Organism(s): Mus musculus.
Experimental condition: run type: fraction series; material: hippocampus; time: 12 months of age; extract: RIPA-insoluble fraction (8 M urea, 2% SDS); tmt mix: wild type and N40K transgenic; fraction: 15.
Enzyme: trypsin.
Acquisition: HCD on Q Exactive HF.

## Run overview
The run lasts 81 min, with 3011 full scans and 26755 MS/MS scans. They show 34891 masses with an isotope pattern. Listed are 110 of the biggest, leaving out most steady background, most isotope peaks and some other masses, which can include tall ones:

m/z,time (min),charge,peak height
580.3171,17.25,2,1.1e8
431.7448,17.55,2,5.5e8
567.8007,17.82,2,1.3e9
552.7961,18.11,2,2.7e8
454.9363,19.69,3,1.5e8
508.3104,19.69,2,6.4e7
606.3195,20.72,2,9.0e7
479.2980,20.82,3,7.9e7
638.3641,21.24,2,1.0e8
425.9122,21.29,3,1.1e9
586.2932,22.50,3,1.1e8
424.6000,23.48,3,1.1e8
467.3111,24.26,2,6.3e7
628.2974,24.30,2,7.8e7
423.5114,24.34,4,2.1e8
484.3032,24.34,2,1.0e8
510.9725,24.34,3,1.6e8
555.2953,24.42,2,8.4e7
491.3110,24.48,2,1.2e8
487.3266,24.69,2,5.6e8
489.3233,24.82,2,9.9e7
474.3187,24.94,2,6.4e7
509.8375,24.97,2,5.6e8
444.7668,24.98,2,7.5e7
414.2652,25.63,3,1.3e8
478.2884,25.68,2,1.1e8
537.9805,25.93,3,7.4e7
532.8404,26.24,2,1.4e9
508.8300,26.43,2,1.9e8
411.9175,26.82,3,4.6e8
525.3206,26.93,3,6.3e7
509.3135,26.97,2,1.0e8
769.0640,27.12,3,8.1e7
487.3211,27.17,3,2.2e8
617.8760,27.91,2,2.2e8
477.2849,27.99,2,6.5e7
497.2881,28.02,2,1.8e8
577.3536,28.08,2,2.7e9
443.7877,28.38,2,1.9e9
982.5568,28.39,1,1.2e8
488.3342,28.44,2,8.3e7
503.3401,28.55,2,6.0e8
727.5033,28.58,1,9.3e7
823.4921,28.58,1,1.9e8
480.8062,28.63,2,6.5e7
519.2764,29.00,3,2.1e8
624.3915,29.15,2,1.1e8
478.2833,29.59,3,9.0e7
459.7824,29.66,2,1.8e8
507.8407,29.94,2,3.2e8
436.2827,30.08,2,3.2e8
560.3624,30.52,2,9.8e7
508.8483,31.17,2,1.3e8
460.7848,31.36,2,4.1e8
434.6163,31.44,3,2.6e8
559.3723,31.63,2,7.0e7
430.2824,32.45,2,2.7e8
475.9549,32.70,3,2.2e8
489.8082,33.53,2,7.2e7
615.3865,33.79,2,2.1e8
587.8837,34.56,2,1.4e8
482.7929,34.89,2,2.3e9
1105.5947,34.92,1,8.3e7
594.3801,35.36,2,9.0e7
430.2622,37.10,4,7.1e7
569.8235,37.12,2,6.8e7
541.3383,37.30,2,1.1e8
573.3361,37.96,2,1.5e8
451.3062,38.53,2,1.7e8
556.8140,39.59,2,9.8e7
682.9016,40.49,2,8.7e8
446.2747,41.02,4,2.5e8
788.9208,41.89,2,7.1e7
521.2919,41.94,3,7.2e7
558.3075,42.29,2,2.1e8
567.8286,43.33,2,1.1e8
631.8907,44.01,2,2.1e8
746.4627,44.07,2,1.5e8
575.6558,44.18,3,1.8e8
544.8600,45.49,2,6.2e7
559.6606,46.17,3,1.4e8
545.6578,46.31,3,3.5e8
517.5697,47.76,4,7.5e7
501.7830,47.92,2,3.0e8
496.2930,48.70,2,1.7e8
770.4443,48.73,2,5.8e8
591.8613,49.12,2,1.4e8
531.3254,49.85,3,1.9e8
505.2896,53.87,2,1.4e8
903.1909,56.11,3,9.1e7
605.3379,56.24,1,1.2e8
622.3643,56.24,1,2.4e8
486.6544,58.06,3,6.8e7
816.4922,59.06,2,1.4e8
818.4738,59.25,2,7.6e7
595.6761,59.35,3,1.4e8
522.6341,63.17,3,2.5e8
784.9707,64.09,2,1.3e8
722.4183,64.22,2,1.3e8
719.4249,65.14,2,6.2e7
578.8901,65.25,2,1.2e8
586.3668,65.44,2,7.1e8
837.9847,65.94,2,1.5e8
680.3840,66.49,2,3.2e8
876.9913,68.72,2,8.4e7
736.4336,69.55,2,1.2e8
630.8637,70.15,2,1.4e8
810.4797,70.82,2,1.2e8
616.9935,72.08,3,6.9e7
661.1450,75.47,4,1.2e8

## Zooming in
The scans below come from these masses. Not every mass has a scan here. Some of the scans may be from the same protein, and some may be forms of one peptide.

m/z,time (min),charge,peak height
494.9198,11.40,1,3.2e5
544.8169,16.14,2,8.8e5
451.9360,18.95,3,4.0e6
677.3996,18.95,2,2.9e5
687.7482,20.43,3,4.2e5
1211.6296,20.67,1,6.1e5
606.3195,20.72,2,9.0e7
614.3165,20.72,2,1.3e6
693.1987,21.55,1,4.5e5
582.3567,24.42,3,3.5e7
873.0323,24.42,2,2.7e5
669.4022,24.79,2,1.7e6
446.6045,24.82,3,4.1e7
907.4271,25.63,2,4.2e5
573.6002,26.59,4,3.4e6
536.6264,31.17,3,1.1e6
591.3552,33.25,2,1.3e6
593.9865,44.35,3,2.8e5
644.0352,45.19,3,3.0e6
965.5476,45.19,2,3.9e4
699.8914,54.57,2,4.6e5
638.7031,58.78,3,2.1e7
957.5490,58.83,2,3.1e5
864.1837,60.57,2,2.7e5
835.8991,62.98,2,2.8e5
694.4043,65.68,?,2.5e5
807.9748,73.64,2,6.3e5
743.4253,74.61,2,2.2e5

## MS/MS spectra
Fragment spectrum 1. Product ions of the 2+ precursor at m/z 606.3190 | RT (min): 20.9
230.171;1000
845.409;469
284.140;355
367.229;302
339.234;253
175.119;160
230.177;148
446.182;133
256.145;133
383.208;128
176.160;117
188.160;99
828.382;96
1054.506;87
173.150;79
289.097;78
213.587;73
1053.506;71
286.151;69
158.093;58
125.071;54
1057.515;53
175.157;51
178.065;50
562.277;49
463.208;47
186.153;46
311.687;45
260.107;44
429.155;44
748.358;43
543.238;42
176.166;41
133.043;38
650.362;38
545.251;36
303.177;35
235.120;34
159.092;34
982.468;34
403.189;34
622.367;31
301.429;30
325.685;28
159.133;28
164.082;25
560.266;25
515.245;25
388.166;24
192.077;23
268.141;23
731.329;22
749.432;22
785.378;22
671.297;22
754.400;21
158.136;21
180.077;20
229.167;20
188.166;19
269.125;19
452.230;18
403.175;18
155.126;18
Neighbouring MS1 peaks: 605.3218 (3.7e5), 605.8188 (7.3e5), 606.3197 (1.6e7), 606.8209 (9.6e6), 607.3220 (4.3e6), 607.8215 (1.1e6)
Likeliest peptide: [TMT6plex]-HPWVC[Carbamidomethyl]QR
Reliability: near certain
Competing matches: -
Source protein: Calcium/calmodulin-dependent protein kinase type II subunit beta (Camk2b, P28652) (or a close relative)
Fragment assignments: 133.043: immonium C(cam) | 158.093: y1-17 | 159.092: immonium W | 175.119: y1 | 230.171: whole tag | 286.151: y2-17 | 303.177: y2 | 339.234: a1 | 367.229: b1 | 383.208: int(PWV) | 388.166: int(VC[Carbamidomethyl]Q) | 446.182: y3-17 | 463.208: y3 | 543.238: int(PWVC[Carbamidomethyl]) | 545.251: y4-17 | 562.277: y4 | 622.367: a3 | 650.362: b3 | 671.297: int(PWVC[Carbamidomethyl]Q) | 731.329: y5-17 | 748.358: y5 | 749.432: b4 | 828.382: y6-17 | 845.409: y6

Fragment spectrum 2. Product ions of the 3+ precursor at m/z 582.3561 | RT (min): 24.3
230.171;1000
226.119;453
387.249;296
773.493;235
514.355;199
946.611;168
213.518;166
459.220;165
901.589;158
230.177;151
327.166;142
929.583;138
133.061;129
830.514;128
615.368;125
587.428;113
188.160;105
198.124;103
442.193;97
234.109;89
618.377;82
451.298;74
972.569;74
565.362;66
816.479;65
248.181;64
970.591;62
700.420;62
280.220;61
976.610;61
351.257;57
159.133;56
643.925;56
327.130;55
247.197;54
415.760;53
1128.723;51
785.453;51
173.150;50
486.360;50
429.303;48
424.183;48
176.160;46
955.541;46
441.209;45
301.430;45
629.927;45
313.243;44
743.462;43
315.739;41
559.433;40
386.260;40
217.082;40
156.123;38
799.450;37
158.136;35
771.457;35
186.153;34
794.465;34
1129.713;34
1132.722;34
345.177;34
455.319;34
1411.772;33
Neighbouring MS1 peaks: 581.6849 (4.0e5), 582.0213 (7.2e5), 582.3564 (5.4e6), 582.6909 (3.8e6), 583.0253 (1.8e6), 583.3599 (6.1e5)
Likeliest peptide: [TMT6plex]-K[TMT6plex]ADGVK[TMT6plex]PQTN
Reliability: near certain
Competing matches: -
Source protein: Calcium/calmodulin-dependent protein kinase type II subunit beta (Camk2b, P28652)
Fragment assignments: 133.061: y1 | 217.082: y2-17 | 230.171: whole tag | 234.109: y2 | 327.166: int(PQT) | 387.249: b3^2 | 415.760: b4^2 | 441.209: y4-18 | 442.193: y4-17 | 459.220: y4 | 514.355: int(GVK[TMT6plex]) | 559.433: a1 | 587.428: b1 | 643.925: b6^2 | 773.493: b3 | 799.450: y5-17 | 816.479: y5 | 830.514: b4 | 901.589: a5 | 929.583: b5 | 955.541: y7-17 | 972.569: y7

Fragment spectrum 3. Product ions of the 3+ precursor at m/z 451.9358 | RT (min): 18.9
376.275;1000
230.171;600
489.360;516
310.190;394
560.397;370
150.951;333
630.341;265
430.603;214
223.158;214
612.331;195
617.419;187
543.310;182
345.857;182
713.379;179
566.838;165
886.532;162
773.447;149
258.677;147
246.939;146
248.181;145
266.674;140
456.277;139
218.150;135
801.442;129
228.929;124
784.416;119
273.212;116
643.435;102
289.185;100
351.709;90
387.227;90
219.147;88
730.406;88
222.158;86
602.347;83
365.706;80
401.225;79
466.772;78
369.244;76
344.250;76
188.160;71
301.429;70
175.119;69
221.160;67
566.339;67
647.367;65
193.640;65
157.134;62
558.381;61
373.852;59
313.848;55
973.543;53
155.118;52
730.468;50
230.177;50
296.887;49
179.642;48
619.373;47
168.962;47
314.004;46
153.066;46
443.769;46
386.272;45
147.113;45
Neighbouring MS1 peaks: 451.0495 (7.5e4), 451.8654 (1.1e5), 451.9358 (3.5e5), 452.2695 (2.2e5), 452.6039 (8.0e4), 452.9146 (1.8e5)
Likeliest peptide: [TMT6plex]-RSSSM[Oxidation]ALK[TMT6plex]
Reliability: near certain
Competing matches: -
Source protein: Prickle-like protein 2 (Prickle2, Q80Y24)
Fragment assignments: 193.640: b1^2 | 230.171: whole tag | 376.275: y1 | 386.272: b1 | 430.603: parent-64^3 | 456.277: b2-17 | 489.360: y2 | 543.310: b3-17 | 560.397: y3 | 619.373: a4 | 630.341: b4-17 | 643.435: y4-64 | 647.367: b4 | 730.406: b5-64 | 730.468: y5-64 | 801.442: b6-64

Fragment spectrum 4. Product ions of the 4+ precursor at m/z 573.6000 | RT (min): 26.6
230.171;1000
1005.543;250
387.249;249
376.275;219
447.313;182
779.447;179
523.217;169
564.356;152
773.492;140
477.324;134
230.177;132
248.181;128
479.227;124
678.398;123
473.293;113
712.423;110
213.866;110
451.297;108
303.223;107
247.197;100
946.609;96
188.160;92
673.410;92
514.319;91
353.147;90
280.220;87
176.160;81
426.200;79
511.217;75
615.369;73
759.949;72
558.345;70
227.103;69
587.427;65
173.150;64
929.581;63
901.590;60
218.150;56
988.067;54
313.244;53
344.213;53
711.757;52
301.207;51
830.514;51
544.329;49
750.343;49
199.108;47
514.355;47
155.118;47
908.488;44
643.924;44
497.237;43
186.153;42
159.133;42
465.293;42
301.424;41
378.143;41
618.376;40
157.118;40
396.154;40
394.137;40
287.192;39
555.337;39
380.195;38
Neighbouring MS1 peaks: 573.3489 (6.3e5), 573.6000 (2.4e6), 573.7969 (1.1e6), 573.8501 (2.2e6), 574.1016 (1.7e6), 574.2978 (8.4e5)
Against scan 2, this peptide measures about 546.32 Da heavier. Shared peaks include that scan's b1, b3, b3^2, b4, b5 and b6^2. Moved by the same mass: that scan's y4 to 1005.543 (y7 here).
Likeliest peptide: [TMT6plex]-K[TMT6plex]ADGVK[TMT6plex]PQ[Deamidated]TNSTK[TMT6plex]
Reliability: near certain
Competing matches: -
Source protein: Calcium/calmodulin-dependent protein kinase type II subunit beta (Camk2b, P28652)
Fragment assignments: 230.171: whole tag | 376.275: y1 | 387.249: b3^2 | 465.293: b5^2 | 477.324: y2 | 514.355: int(GVK[TMT6plex]) | 564.356: y3 | 587.427: b1 | 643.924: b6^2 | 678.398: y4 | 759.949: y10^2 | 773.492: b3 | 779.447: y5 | 830.514: b4 | 901.590: a5 | 908.488: y6 | 929.581: b5 | 1005.543: y7

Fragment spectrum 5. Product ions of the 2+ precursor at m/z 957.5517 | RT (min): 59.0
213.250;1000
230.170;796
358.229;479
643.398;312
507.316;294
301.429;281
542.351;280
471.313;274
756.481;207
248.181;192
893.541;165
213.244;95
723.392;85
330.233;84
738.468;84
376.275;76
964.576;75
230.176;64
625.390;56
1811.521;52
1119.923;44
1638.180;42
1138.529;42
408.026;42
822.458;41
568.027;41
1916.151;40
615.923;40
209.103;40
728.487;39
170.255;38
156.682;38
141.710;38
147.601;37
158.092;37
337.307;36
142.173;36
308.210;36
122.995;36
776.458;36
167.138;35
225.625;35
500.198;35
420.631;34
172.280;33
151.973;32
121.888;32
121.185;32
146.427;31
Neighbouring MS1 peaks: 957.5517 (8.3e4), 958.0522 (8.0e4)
Likeliest peptide: [TMT6plex]-QIATLHAQVTDMK[TMT6plex]
Reliability: near certain
Competing matches: -
Source protein: Myosin-9 (Myh9, Q8VDD5)
Fragment assignments: 209.103: int(HA) | 230.170: whole tag | 330.233: a1 | 358.229: b1 | 376.275: y1 | 471.313: b2 | 507.316: y2 | 542.351: b3 | 625.390: b4-18 | 643.398: b4 | 723.392: y4 | 728.487: a5 | 738.468: b5-18 | 756.481: b5 | 822.458: y5 | 893.541: b6 | 964.576: b7

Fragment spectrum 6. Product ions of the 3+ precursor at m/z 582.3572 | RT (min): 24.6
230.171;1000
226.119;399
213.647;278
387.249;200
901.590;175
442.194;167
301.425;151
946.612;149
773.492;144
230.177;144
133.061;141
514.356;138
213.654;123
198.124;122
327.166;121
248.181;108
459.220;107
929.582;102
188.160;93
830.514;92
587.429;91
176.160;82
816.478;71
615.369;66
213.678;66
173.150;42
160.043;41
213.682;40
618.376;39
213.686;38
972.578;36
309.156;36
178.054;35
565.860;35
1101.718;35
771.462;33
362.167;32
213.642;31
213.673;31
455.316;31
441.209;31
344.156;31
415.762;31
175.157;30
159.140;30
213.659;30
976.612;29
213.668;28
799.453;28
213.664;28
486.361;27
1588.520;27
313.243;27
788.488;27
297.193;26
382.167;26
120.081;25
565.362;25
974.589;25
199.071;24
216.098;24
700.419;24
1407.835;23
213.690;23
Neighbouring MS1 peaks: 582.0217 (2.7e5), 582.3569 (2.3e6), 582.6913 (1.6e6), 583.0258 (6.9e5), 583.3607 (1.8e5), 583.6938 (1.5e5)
Same precursor as scan 2 and at about the same time. Recurring here: scan 2's b3, b3^2, b4, b4^2, b5, y1, y4 and y5.
Likeliest peptide: [TMT6plex]-K[TMT6plex]ADGVK[TMT6plex]PQTN
Reliability: near certain
Competing matches: -
Source protein: Calcium/calmodulin-dependent protein kinase type II subunit beta (Camk2b, P28652)
Fragment assignments: 133.061: y1 | 216.098: y2-18 | 230.171: whole tag | 309.156: int(PQT-18) | 327.166: int(PQT) | 344.156: y3-18 | 362.167: y3 | 387.249: b3^2 | 415.762: b4^2 | 441.209: y4-18 | 442.194: y4-17 | 459.220: y4 | 514.356: int(GVK[TMT6plex]) | 587.429: b1 | 773.492: b3 | 799.453: y5-17 | 816.478: y5 | 830.514: b4 | 901.590: a5 | 929.582: b5

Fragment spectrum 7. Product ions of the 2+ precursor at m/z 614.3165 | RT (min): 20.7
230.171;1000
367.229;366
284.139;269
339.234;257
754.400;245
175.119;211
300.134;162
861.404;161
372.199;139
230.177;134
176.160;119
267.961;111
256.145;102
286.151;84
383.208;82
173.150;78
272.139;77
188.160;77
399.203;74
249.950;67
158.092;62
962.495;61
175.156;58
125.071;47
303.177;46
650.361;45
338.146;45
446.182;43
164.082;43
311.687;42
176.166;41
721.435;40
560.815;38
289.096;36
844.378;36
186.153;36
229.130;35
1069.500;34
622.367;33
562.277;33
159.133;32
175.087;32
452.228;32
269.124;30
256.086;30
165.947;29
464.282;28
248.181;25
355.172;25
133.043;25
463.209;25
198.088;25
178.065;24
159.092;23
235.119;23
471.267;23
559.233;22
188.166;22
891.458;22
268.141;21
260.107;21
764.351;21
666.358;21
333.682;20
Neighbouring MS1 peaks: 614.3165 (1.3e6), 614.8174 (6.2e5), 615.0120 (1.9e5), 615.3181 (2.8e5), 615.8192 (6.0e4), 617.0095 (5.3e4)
Compared with scan 1, the neutral mass is about 16.00 Da heavier. Recurring here: scan 1's b1, y1, y2, y3 and y4. Moved by the same mass: scan 1's b3 to 666.358, y5 to 764.351, y6 to 861.404.
Likeliest peptide: [TMT6plex]-HPW[Oxidation]VC[Carbamidomethyl]QR
Reliability: very likely
Competing matches: -
Source protein: Calcium/calmodulin-dependent protein kinase type II subunit beta (Camk2b, P28652) (or a close relative)
Fragment assignments: 133.043: immonium C(cam) | 158.092: y1-17 | 159.092: immonium W | 175.119: y1 | 230.171: whole tag | 286.151: y2-17 | 303.177: y2 | 339.234: a1 | 367.229: b1 | 399.203: int(PW[Oxidation]V) | 446.182: y3-17 | 463.209: y3 | 464.282: b2 | 559.233: int(PW[Oxidation]VC[Carbamidomethyl]) | 562.277: y4 | 666.358: b3 | 764.351: y5 | 844.378: y6-17 | 861.404: y6

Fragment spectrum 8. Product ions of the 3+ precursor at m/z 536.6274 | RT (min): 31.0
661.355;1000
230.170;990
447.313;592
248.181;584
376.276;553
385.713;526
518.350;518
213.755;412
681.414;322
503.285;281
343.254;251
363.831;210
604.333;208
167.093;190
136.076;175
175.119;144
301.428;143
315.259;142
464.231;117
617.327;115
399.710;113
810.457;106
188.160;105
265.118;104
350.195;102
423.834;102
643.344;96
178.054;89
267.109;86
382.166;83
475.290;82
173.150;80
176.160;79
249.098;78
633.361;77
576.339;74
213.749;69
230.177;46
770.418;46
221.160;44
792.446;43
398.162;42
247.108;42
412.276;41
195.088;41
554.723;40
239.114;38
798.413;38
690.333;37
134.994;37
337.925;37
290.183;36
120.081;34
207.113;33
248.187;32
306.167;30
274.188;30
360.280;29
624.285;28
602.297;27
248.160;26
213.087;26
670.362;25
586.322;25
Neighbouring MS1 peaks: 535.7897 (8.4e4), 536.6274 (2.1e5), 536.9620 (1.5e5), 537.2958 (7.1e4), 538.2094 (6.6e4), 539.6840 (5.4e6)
Likeliest peptide: [TMT6plex]-LC[Carbamidomethyl]TGHEYAAK[TMT6plex]
Reliability: near certain
Competing matches: -
Source protein: Calcium/calmodulin-dependent protein kinase type II subunit beta (Camk2b, P28652)
Fragment assignments: 136.076: immonium Y | 167.093: int(GH-28) | 195.088: int(GH) | 230.170: whole tag | 239.114: int(HE-28) | 249.098: int(HE-18) | 267.109: int(HE) | 315.259: a1 | 343.254: b1 | 376.276: y1 | 399.710: b5^2 | 447.313: y2 | 464.231: b6^2 | 475.290: a2 | 503.285: b2 | 518.350: y3 | 576.339: a3 | 586.322: b3-18 | 604.333: b3 | 633.361: a4 | 643.344: b4-18 | 661.355: b4 | 681.414: y4 | 770.418: a5 | 792.446: y5-18 | 798.413: b5 | 810.457: y5

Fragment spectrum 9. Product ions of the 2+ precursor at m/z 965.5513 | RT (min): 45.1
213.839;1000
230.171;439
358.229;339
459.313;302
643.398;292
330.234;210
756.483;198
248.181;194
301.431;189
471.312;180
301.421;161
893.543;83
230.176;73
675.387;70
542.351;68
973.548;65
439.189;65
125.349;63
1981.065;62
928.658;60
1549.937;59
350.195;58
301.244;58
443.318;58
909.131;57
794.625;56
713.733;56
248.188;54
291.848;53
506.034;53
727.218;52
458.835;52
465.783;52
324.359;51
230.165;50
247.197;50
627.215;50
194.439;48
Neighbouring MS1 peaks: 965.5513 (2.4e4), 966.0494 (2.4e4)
Against scan 5, the neutral mass is about 16.00 Da heavier. Recurring here: scan 5's b1, b2, b3, b4, b5 and b6.
Likeliest peptide: [TMT6plex]-QIATLHAQVTDM[Oxidation]K[TMT6plex]
Reliability: near certain
Competing matches: -
Source protein: Myosin-9 (Myh9, Q8VDD5)
Fragment assignments: 230.171: whole tag | 330.234: a1 | 358.229: b1 | 443.318: a2 | 459.313: y2-64 | 471.312: b2 | 542.351: b3 | 643.398: b4 | 675.387: y4-64 | 756.483: b5 | 893.543: b6 | 973.548: y7-64

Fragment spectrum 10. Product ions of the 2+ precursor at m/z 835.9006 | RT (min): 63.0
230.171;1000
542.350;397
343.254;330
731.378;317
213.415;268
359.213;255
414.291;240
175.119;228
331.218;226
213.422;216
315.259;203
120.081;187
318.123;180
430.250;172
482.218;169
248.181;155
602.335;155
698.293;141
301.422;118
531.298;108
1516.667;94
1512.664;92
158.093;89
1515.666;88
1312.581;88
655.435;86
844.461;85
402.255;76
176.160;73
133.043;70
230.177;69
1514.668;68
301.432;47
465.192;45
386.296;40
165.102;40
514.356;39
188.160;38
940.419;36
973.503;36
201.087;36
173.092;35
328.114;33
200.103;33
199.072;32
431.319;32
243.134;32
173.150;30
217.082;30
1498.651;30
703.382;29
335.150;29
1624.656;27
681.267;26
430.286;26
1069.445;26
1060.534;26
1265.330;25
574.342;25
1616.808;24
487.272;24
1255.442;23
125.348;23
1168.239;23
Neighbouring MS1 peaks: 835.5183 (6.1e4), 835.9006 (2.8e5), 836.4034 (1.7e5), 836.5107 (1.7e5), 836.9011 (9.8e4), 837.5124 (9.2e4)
Likeliest peptide: [TMT6plex]-EATAELESEFC[Carbamidomethyl]R
Reliability: near certain
Competing matches: -
Source protein: Ankyrin repeat domain-containing protein 26 (Ankrd26, Q811D2)
Fragment assignments: 120.081: immonium F | 133.043: immonium C(cam) | 158.093: y1-17 | 175.119: y1 | 230.171: whole tag | 318.123: y2-17 | 331.218: a1 | 335.150: y2 | 359.213: b1 | 402.255: a2 | 430.250: b2 | 465.192: y3-17 | 482.218: y3 | 531.298: b3 | 574.342: a4 | 602.335: b4 | 681.267: y5-17 | 698.293: y5 | 703.382: a5 | 731.378: b5 | 844.461: b6 | 940.419: y7 | 973.503: b7 | 1060.534: b8 | 1312.581: y11

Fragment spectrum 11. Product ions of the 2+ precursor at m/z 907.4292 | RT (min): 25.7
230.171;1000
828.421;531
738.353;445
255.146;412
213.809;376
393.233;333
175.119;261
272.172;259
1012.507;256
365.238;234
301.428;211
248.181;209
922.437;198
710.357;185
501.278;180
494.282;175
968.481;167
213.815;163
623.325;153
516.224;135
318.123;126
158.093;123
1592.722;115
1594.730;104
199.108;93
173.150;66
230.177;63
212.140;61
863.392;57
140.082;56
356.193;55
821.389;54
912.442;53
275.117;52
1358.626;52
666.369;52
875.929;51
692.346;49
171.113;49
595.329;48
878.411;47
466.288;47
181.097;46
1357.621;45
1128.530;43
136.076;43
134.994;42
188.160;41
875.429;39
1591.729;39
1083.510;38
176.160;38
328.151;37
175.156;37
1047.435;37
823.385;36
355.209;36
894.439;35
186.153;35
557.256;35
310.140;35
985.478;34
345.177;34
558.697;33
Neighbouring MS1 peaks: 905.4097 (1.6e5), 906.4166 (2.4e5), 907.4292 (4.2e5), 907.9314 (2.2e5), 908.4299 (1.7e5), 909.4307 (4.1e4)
Likeliest peptide: [TMT6plex]-YTEDM[Oxidation]TPTEQTPR
Reliability: near certain
Competing matches: -
Source protein: Prickle-like protein 2 (Prickle2, Q80Y24)
Fragment assignments: 136.076: immonium Y | 158.093: y1-17 | 171.113: int(TP-28) | 175.119: y1 | 181.097: int(TP-18) | 199.108: int(TP) | 230.171: whole tag | 255.146: y2-17 | 272.172: y2 | 310.140: int(PTE-18) | 328.151: int(PTE) | 355.209: y3-18 | 356.193: y3-17 | 365.238: a1 | 393.233: b1 | 466.288: a2 | 494.282: b2 | 501.278: y4 | 557.256: int(PTEQT) | 595.329: a3 | 623.325: b3 | 710.357: a4 | 738.353: b4 | 821.389: b5-64 | 828.421: y7 | 875.429: parent-64^2 | 875.929: parent-64^2 M+1 | 912.442: y8-17 | 922.437: b6-64 | 1012.507: y9-64 | 1357.621: y12-64 | 1358.626: y12-64 M+1

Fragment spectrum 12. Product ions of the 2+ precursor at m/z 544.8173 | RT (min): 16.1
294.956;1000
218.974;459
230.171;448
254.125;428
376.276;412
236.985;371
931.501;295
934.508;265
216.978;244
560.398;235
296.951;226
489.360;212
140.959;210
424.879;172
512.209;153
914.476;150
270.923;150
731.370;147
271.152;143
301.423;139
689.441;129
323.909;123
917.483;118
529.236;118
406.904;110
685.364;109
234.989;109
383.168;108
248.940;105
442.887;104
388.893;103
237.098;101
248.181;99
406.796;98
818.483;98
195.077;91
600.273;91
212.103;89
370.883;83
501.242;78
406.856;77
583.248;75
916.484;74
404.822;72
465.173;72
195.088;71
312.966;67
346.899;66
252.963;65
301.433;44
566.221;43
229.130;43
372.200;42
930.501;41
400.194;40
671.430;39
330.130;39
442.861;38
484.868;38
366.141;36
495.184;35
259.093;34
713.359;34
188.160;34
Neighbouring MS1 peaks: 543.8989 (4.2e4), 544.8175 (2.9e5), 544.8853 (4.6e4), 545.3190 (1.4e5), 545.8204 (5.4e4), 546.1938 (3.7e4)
Likeliest peptide: NREEAIK[TMT6plex]
Reliability: near certain
Competing matches: -
Source protein: Myosin-9 (Myh9, Q8VDD5)
Fragment assignments: 230.171: whole tag | 254.125: b2-17 | 271.152: b2 | 330.130: int(EEA) | 372.200: a3 | 376.276: y1 | 383.168: b3-17 | 400.194: b3 | 489.360: y2 | 501.242: a4 | 512.209: b4-17 | 529.236: b4 | 560.398: y3 | 583.248: b5-17 | 600.273: b5 | 671.430: y4-18 | 685.364: a6 | 689.441: y4 | 713.359: b6 | 818.483: y5

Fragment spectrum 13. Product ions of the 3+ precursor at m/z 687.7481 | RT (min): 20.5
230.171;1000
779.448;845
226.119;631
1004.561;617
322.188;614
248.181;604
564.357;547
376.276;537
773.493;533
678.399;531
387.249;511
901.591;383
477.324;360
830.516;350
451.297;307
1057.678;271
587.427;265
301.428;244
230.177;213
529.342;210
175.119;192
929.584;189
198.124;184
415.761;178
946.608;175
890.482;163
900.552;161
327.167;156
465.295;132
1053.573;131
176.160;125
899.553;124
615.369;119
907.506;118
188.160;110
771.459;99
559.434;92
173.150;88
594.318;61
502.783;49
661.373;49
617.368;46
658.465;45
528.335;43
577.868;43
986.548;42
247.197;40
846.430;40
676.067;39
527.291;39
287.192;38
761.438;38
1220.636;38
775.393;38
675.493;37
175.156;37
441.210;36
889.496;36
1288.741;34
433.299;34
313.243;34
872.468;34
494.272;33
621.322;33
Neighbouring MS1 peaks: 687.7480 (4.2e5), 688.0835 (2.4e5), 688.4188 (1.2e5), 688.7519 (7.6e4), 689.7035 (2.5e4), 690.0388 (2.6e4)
Against scan 4, this peptide measures about 230.15 Da lighter. The peaks in common include scan 4's y1, y2, y3, y4 and y5.
Likeliest peptide: [TMT6plex]-KADGVK[TMT6plex]PQTNSTK[TMT6plex]
Reliability: very likely
Competing matches: K[TMT6plex]ADGVK[TMT6plex]PQTNSTK[TMT6plex] - long shot
Source protein: Calcium/calmodulin-dependent protein kinase type II subunit beta (Camk2b, P28652)
Fragment assignments (best match): 230.171: whole tag | 327.167: int(PQT) | 376.276: y1 | 441.210: int(PQTN) | 477.324: y2 | 494.272: y7-17^2 | 502.783: y7^2 | 529.342: b6^2 | 564.357: y3 | 577.868: b7^2 | 661.373: y4-17 | 678.399: y4 | 761.438: y5-18 | 779.448: y5 | 889.496: y6-18 | 890.482: y6-17 | 907.506: y6 | 986.548: y7-18 | 1004.561: y7 | 1057.678: b6

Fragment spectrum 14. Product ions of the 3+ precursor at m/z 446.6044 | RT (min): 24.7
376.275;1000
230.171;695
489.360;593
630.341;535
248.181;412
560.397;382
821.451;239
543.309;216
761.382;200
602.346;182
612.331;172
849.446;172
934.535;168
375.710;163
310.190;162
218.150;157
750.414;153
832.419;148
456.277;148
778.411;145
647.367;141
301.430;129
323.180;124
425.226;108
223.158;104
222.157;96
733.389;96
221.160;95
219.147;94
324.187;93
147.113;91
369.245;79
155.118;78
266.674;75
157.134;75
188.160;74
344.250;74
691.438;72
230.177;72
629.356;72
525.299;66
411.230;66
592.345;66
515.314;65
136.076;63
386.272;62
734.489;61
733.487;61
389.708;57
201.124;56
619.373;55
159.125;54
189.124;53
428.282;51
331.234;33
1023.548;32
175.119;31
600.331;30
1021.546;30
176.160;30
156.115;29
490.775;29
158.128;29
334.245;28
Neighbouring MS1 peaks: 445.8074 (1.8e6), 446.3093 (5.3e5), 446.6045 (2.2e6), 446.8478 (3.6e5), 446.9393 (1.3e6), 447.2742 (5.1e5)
Against scan 3, this peptide measures about 15.99 Da lighter. The peaks in common include scan 3's b1, b4, y1, y2 and y3.
Likeliest peptide: [TMT6plex]-RSSSMALK[TMT6plex]
Reliability: near certain
Competing matches: -
Source protein: Prickle-like protein 2 (Prickle2, Q80Y24)
Fragment assignments: 230.171: whole tag | 324.187: b4^2 | 376.275: y1 | 386.272: b1 | 389.708: b5^2 | 425.226: b6^2 | 456.277: b2-17 | 489.360: y2 | 543.309: b3-17 | 560.397: y3 | 619.373: a4 | 629.356: b4-18 | 630.341: b4-17 | 647.367: b4 | 691.438: y4 | 750.414: a5 | 761.382: b5-17 | 778.411: b5 | 821.451: a6 | 832.419: b6-17 | 849.446: b6

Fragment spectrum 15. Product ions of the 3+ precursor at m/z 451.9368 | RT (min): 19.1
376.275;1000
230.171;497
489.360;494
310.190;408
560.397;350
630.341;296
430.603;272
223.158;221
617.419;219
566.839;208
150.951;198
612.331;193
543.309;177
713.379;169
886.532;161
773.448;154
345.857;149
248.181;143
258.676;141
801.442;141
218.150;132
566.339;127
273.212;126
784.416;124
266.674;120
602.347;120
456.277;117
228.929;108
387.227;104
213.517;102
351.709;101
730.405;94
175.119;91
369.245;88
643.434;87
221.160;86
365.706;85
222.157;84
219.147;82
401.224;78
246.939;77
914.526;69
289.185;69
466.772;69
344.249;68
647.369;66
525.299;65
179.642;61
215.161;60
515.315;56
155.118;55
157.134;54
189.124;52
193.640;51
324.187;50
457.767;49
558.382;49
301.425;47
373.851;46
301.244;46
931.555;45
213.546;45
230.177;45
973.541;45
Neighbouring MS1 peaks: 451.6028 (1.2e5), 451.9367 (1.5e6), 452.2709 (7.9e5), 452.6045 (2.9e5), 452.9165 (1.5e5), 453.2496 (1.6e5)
The same precursor as scan 3 and at about the same time. Recurring here: that scan's b1^2, b4, y1, y2 and y3.
Likeliest peptide: [TMT6plex]-RSSSM[Oxidation]ALK[TMT6plex]
Reliability: near certain
Competing matches: -
Source protein: Prickle-like protein 2 (Prickle2, Q80Y24)
Fragment assignments: 193.640: b1^2 | 230.171: whole tag | 324.187: b4^2 | 376.275: y1 | 430.603: parent-64^3 | 456.277: b2-17 | 489.360: y2 | 543.309: b3-17 | 560.397: y3 | 630.341: b4-17 | 643.434: y4-64 | 647.369: b4 | 730.405: b5-64 | 801.442: b6-64 | 914.526: b7-64

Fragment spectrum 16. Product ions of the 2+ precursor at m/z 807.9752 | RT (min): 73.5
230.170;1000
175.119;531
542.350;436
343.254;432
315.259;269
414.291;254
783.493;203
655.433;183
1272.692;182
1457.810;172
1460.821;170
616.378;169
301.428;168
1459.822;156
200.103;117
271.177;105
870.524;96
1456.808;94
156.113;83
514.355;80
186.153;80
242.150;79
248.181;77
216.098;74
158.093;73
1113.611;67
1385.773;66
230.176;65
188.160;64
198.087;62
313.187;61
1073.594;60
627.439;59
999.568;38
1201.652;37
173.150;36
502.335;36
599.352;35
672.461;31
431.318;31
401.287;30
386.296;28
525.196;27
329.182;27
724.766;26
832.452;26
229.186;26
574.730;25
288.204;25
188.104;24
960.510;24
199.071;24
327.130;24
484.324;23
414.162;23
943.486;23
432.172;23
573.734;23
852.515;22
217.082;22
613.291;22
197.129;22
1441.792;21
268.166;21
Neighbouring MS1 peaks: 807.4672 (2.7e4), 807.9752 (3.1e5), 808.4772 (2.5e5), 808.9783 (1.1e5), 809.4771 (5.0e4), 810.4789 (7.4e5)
Likeliest peptide: [TMT6plex]-LAQLQSENTLLR
Reliability: near certain
Competing matches: -
Source protein: Ankyrin repeat domain-containing protein 26 (Ankrd26, Q811D2)
Fragment assignments: 158.093: y1-17 | 175.119: y1 | 188.104: int(QS-28) | 198.087: int(QS-18) | 199.071: int(SE-18) | 200.103: int(AQ) | 216.098: int(QS) | 217.082: int(SE) | 230.170: whole tag | 242.150: int(QL) | 271.177: y2-17 | 288.204: y2 | 313.187: int(AQL) | 315.259: a1 | 329.182: int(LQS) | 343.254: b1 | 386.296: a2 | 401.287: y3 | 414.291: b2 | 432.172: int(SENT) | 484.324: y4-18 | 502.335: y4 | 514.355: a3 | 542.350: b3 | 599.352: y5-17 | 616.378: y5 | 627.439: a4 | 655.433: b4 | 783.493: b5 | 832.452: y7 | 852.515: b6-18 | 870.524: b6 | 943.486: y8-17 | 960.510: y8 | 999.568: b7 | 1073.594: y9 | 1113.611: b8 | 1201.652: y10 | 1272.692: y11

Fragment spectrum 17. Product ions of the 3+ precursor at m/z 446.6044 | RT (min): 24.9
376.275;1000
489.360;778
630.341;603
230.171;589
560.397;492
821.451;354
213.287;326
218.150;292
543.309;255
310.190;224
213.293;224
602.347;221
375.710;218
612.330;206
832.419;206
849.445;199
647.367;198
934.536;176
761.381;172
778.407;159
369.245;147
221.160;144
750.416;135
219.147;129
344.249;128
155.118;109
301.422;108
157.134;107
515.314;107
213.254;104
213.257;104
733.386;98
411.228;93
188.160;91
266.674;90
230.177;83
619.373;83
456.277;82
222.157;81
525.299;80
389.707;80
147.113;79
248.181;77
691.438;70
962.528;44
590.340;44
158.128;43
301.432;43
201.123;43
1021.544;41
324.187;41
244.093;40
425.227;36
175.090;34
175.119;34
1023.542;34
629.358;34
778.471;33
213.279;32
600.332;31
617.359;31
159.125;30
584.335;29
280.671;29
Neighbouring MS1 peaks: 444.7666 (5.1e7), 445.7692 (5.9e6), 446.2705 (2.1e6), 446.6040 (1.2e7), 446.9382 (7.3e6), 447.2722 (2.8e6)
Same precursor as scan 14 and at about the same time. Recurring here: that scan's b5, b5^2, b6, b6^2, y1, y2, y3 and y4.
Likeliest peptide: [TMT6plex]-RSSSMALK[TMT6plex]
Reliability: near certain
Competing matches: -
Source protein: Prickle-like protein 2 (Prickle2, Q80Y24)
Fragment assignments: 230.171: whole tag | 280.671: b3^2 | 324.187: b4^2 | 376.275: y1 | 389.707: b5^2 | 425.227: b6^2 | 456.277: b2-17 | 489.360: y2 | 543.309: b3-17 | 560.397: y3 | 619.373: a4 | 629.358: b4-18 | 630.341: b4-17 | 647.367: b4 | 691.438: y4 | 750.416: a5 | 761.381: b5-17 | 778.407: b5 | 778.471: y5 | 821.451: a6 | 832.419: b6-17 | 849.445: b6 | 934.536: a7 | 962.528: b7

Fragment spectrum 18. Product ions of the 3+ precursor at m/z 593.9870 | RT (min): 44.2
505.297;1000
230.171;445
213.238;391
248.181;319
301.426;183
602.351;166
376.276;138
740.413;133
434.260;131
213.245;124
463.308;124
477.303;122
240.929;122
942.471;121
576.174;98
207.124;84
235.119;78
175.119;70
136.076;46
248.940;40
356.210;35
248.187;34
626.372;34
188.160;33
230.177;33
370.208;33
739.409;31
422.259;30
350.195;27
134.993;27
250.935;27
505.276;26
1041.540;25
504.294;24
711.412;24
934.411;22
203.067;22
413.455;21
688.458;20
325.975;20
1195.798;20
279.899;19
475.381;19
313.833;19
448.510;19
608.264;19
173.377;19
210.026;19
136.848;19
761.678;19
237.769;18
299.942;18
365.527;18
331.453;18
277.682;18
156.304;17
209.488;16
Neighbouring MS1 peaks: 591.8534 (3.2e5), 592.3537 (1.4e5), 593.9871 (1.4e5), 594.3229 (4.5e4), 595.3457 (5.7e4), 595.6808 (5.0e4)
Likeliest peptide: [TMT6plex]-FGAPHVSDNYSK[TMT6plex]
Reliability: near certain
Competing matches: -
Source protein: Serine/threonine-protein phosphatase 6 regulatory subunit 2 (Ppp6r2, Q8R3Q2)
Fragment assignments: 136.076: immonium Y | 203.067: int(SD) | 207.124: int(PH-28) | 230.171: whole tag | 235.119: int(PH) | 370.208: b5^2 | 376.276: y1 | 434.260: b2 | 463.308: y2 | 477.303: a3 | 505.297: b3 | 602.351: b4 | 626.372: y3 | 711.412: a5 | 739.409: b5 | 740.413: y4 | 942.471: y6 | 1041.540: y7

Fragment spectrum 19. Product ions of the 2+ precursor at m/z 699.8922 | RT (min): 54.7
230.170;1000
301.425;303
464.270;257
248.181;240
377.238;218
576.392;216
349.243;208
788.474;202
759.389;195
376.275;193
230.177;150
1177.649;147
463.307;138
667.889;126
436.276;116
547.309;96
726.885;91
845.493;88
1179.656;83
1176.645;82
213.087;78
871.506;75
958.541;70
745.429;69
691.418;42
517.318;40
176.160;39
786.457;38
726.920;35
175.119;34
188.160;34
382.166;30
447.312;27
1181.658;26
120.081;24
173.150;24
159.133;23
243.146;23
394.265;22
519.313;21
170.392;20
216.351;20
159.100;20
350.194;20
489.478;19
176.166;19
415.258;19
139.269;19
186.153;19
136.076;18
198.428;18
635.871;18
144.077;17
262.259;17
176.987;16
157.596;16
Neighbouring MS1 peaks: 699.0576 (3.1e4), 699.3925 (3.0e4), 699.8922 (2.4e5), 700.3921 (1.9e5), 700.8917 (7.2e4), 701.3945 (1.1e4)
Likeliest peptide: [TMT6plex]-FSM[Oxidation]PDLSK[TMT6plex]
Reliability: near certain
Competing matches: -
Source protein: Prickle-like protein 2 (Prickle2, Q80Y24)
Fragment assignments: 120.081: immonium F | 230.170: whole tag | 349.243: a1 | 376.275: y1 | 377.238: b1 | 436.276: a2 | 463.307: y2 | 464.270: b2 | 547.309: b3-64 | 576.392: y3 | 667.889: parent-64^2 | 691.418: y4 | 759.389: b5-64 | 788.474: y5 | 871.506: y6-64 | 958.541: y7-64

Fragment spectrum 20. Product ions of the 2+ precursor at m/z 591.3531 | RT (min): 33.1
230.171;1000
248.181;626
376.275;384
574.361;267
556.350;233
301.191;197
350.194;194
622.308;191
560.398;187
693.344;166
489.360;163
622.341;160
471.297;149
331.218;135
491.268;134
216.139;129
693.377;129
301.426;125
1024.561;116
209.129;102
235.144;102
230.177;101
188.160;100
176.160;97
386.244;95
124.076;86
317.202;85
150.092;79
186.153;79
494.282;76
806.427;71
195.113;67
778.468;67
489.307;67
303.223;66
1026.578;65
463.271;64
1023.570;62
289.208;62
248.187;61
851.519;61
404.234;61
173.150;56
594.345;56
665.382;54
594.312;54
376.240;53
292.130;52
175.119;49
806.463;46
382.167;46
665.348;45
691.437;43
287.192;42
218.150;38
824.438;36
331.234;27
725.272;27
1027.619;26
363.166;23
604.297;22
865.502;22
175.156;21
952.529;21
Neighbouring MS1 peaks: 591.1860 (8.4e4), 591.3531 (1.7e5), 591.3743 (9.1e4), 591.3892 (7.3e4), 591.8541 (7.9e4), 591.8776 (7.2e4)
Against scan 14, the neutral mass is about 156.10 Da lighter. The peaks in common include scan 14's y1, y2, y3 and y4. Shifted by that mass: scan 14's b4 to 491.268 (b3 here), b5 to 622.308 (b4 here), b6 to 693.344 (b5 here).
Likeliest peptide: [TMT6plex]-SSSMALK[TMT6plex]
Reliability: near certain
Competing matches: -
Source protein: Prickle-like protein 2 (Prickle2, Q80Y24)
Fragment assignments: 230.171: whole tag | 289.208: a1 | 317.202: b1 | 376.240: a2 | 376.275: y1 | 404.234: b2 | 463.271: a3 | 489.360: y2 | 491.268: b3 | 560.398: y3 | 594.312: a4 | 604.297: b4-18 | 622.308: b4 | 665.348: a5 | 691.437: y4 | 693.344: b5 | 778.468: y5 | 806.427: b6 | 865.502: y6

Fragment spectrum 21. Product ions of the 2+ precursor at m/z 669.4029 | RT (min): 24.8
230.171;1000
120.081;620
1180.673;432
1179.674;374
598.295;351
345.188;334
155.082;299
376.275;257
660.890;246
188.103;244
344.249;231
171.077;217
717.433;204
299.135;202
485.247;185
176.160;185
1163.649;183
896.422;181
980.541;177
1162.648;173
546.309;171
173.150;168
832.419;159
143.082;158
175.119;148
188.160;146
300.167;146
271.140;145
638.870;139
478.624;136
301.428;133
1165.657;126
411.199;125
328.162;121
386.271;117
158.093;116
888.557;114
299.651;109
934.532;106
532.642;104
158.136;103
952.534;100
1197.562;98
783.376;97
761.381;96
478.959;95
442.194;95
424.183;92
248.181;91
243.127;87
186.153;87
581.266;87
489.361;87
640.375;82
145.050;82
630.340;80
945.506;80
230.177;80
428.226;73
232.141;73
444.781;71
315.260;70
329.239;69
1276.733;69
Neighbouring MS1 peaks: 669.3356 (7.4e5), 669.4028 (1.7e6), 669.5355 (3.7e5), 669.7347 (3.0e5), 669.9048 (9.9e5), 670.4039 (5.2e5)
The same neutral mass as scan 14, in a different charge state and at about the same time. The peaks in common include scan 14's b1, y1 and y2.
Likeliest peptide: [TMT6plex]-RSSSMALK[TMT6plex]
Reliability: very likely
Competing matches: -
Source protein: Prickle-like protein 2 (Prickle2, Q80Y24)
Fragment assignments: 230.171: whole tag | 376.275: y1 | 386.271: b1 | 489.361: y2 | 630.340: b4-17 | 660.890: parent-17^2 | 761.381: b5-17 | 832.419: b6-17 | 934.532: y7-18 | 945.506: b7-17 | 952.534: y7

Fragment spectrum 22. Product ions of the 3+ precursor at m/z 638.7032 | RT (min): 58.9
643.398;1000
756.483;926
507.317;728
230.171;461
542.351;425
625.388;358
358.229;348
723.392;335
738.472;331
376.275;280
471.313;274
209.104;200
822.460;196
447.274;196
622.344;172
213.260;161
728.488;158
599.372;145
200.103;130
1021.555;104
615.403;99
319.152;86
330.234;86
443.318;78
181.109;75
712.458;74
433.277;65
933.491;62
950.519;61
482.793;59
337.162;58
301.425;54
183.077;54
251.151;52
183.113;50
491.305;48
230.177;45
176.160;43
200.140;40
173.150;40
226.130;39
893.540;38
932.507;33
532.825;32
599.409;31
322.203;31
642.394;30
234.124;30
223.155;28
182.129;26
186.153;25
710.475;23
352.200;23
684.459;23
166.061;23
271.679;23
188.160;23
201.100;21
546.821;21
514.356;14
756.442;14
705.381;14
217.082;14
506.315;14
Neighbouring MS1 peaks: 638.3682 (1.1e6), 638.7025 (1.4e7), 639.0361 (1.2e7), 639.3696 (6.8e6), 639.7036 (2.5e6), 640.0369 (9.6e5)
Same neutral mass as scan 5, in a different charge state and at about the same time. The peaks in common include that scan's b3, b4, b5, b6, y1, y2, y4 and y5.
Likeliest peptide: [TMT6plex]-QIATLHAQVTDMK[TMT6plex]
Reliability: near certain
Competing matches: -
Source protein: Myosin-9 (Myh9, Q8VDD5)
Fragment assignments: 181.109: int(HA-28) | 200.103: int(AQ) | 209.104: int(HA) | 217.082: int(TD) | 223.155: int(LH-28) | 230.171: whole tag | 251.151: int(LH) | 330.234: a1 | 337.162: int(HAQ) | 352.200: int(TLH) | 358.229: b1 | 376.275: y1 | 443.318: a2 | 447.274: b6^2 | 471.313: b2 | 482.793: b7^2 | 507.317: y2 | 514.356: a3 | 542.351: b3 | 546.821: b8^2 | 615.403: a4 | 622.344: y3 | 625.388: b4-18 | 643.398: b4 | 705.381: y4-18 | 723.392: y4 | 728.488: a5 | 738.472: b5-18 | 756.483: b5 | 822.460: y5 | 893.540: b6 | 932.507: y6-18 | 933.491: y6-17 | 950.519: y6 | 1021.555: y7

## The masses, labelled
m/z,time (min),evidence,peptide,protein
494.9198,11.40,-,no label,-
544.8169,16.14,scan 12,NREEAIK[TMT6plex],Myh9
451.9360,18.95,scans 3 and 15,[TMT6plex]-RSSSM[Oxidation]ALK[TMT6plex],Prickle2
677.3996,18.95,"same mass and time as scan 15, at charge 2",[TMT6plex]-RSSSM[Oxidation]ALK[TMT6plex],Prickle2
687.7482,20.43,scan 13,[TMT6plex]-KADGVK[TMT6plex]PQTNSTK[TMT6plex] (site uncertain),Camk2b
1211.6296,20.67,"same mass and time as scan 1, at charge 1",[TMT6plex]-HPWVC[Carbamidomethyl]QR,Camk2b (or a close relative)
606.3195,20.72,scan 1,[TMT6plex]-HPWVC[Carbamidomethyl]QR,Camk2b (or a close relative)
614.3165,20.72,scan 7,[TMT6plex]-HPW[Oxidation]VC[Carbamidomethyl]QR,Camk2b (or a close relative)
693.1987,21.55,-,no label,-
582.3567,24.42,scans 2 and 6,[TMT6plex]-K[TMT6plex]ADGVK[TMT6plex]PQTN,Camk2b
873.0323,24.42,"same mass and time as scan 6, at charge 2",[TMT6plex]-K[TMT6plex]ADGVK[TMT6plex]PQTN,Camk2b
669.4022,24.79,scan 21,[TMT6plex]-RSSSMALK[TMT6plex],Prickle2
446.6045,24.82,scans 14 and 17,[TMT6plex]-RSSSMALK[TMT6plex],Prickle2
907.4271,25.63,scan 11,[TMT6plex]-YTEDM[Oxidation]TPTEQTPR,Prickle2
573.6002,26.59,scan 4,[TMT6plex]-K[TMT6plex]ADGVK[TMT6plex]PQ[Deamidated]TNSTK[TMT6plex],Camk2b
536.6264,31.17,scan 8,[TMT6plex]-LC[Carbamidomethyl]TGHEYAAK[TMT6plex],Camk2b
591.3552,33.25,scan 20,[TMT6plex]-SSSMALK[TMT6plex],Prickle2
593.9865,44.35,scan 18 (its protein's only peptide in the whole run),[TMT6plex]-FGAPHVSDNYSK[TMT6plex],Ppp6r2 (rests on one peptide)
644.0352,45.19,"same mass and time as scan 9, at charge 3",[TMT6plex]-QIATLHAQVTDM[Oxidation]K[TMT6plex],Myh9
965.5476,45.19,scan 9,[TMT6plex]-QIATLHAQVTDM[Oxidation]K[TMT6plex],Myh9
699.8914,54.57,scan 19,[TMT6plex]-FSM[Oxidation]PDLSK[TMT6plex],Prickle2
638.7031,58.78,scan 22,[TMT6plex]-QIATLHAQVTDMK[TMT6plex],Myh9
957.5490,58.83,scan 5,[TMT6plex]-QIATLHAQVTDMK[TMT6plex],Myh9
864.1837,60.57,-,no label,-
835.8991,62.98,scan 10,[TMT6plex]-EATAELESEFC[Carbamidomethyl]R,Ankrd26
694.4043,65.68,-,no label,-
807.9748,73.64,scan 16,[TMT6plex]-LAQLQSENTLLR,Ankrd26
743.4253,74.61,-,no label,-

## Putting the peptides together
- Scans 1, 2, 4, 6, 7, 8 and 13: 4 peptides of Calcium/calmodulin-dependent protein kinase type II subunit beta (Camk2b, P28652). These scans cover residues 34-43, 269-275 and 348-360 of its 542 residues. 1 of the peptides could also come from a close relative.
- Scans 3, 11, 14, 15, 17, 19, 20 and 21: 4 peptides of Prickle-like protein 2 (Prickle2, Q80Y24). These scans cover residues 451-458, 530-542 and 571-578 of its 845 residues.
- Scans 5, 9, 12 and 22: 2 peptides of Myosin-9 (Myh9, Q8VDD5). These scans cover residues 1358-1370 and 1632-1638 of its 1960 residues.
- Scans 10 and 16: 2 peptides of Ankyrin repeat domain-containing protein 26 (Ankrd26, Q811D2). These scans cover residues 1085-1096 and 1538-1549 of its 1581 residues.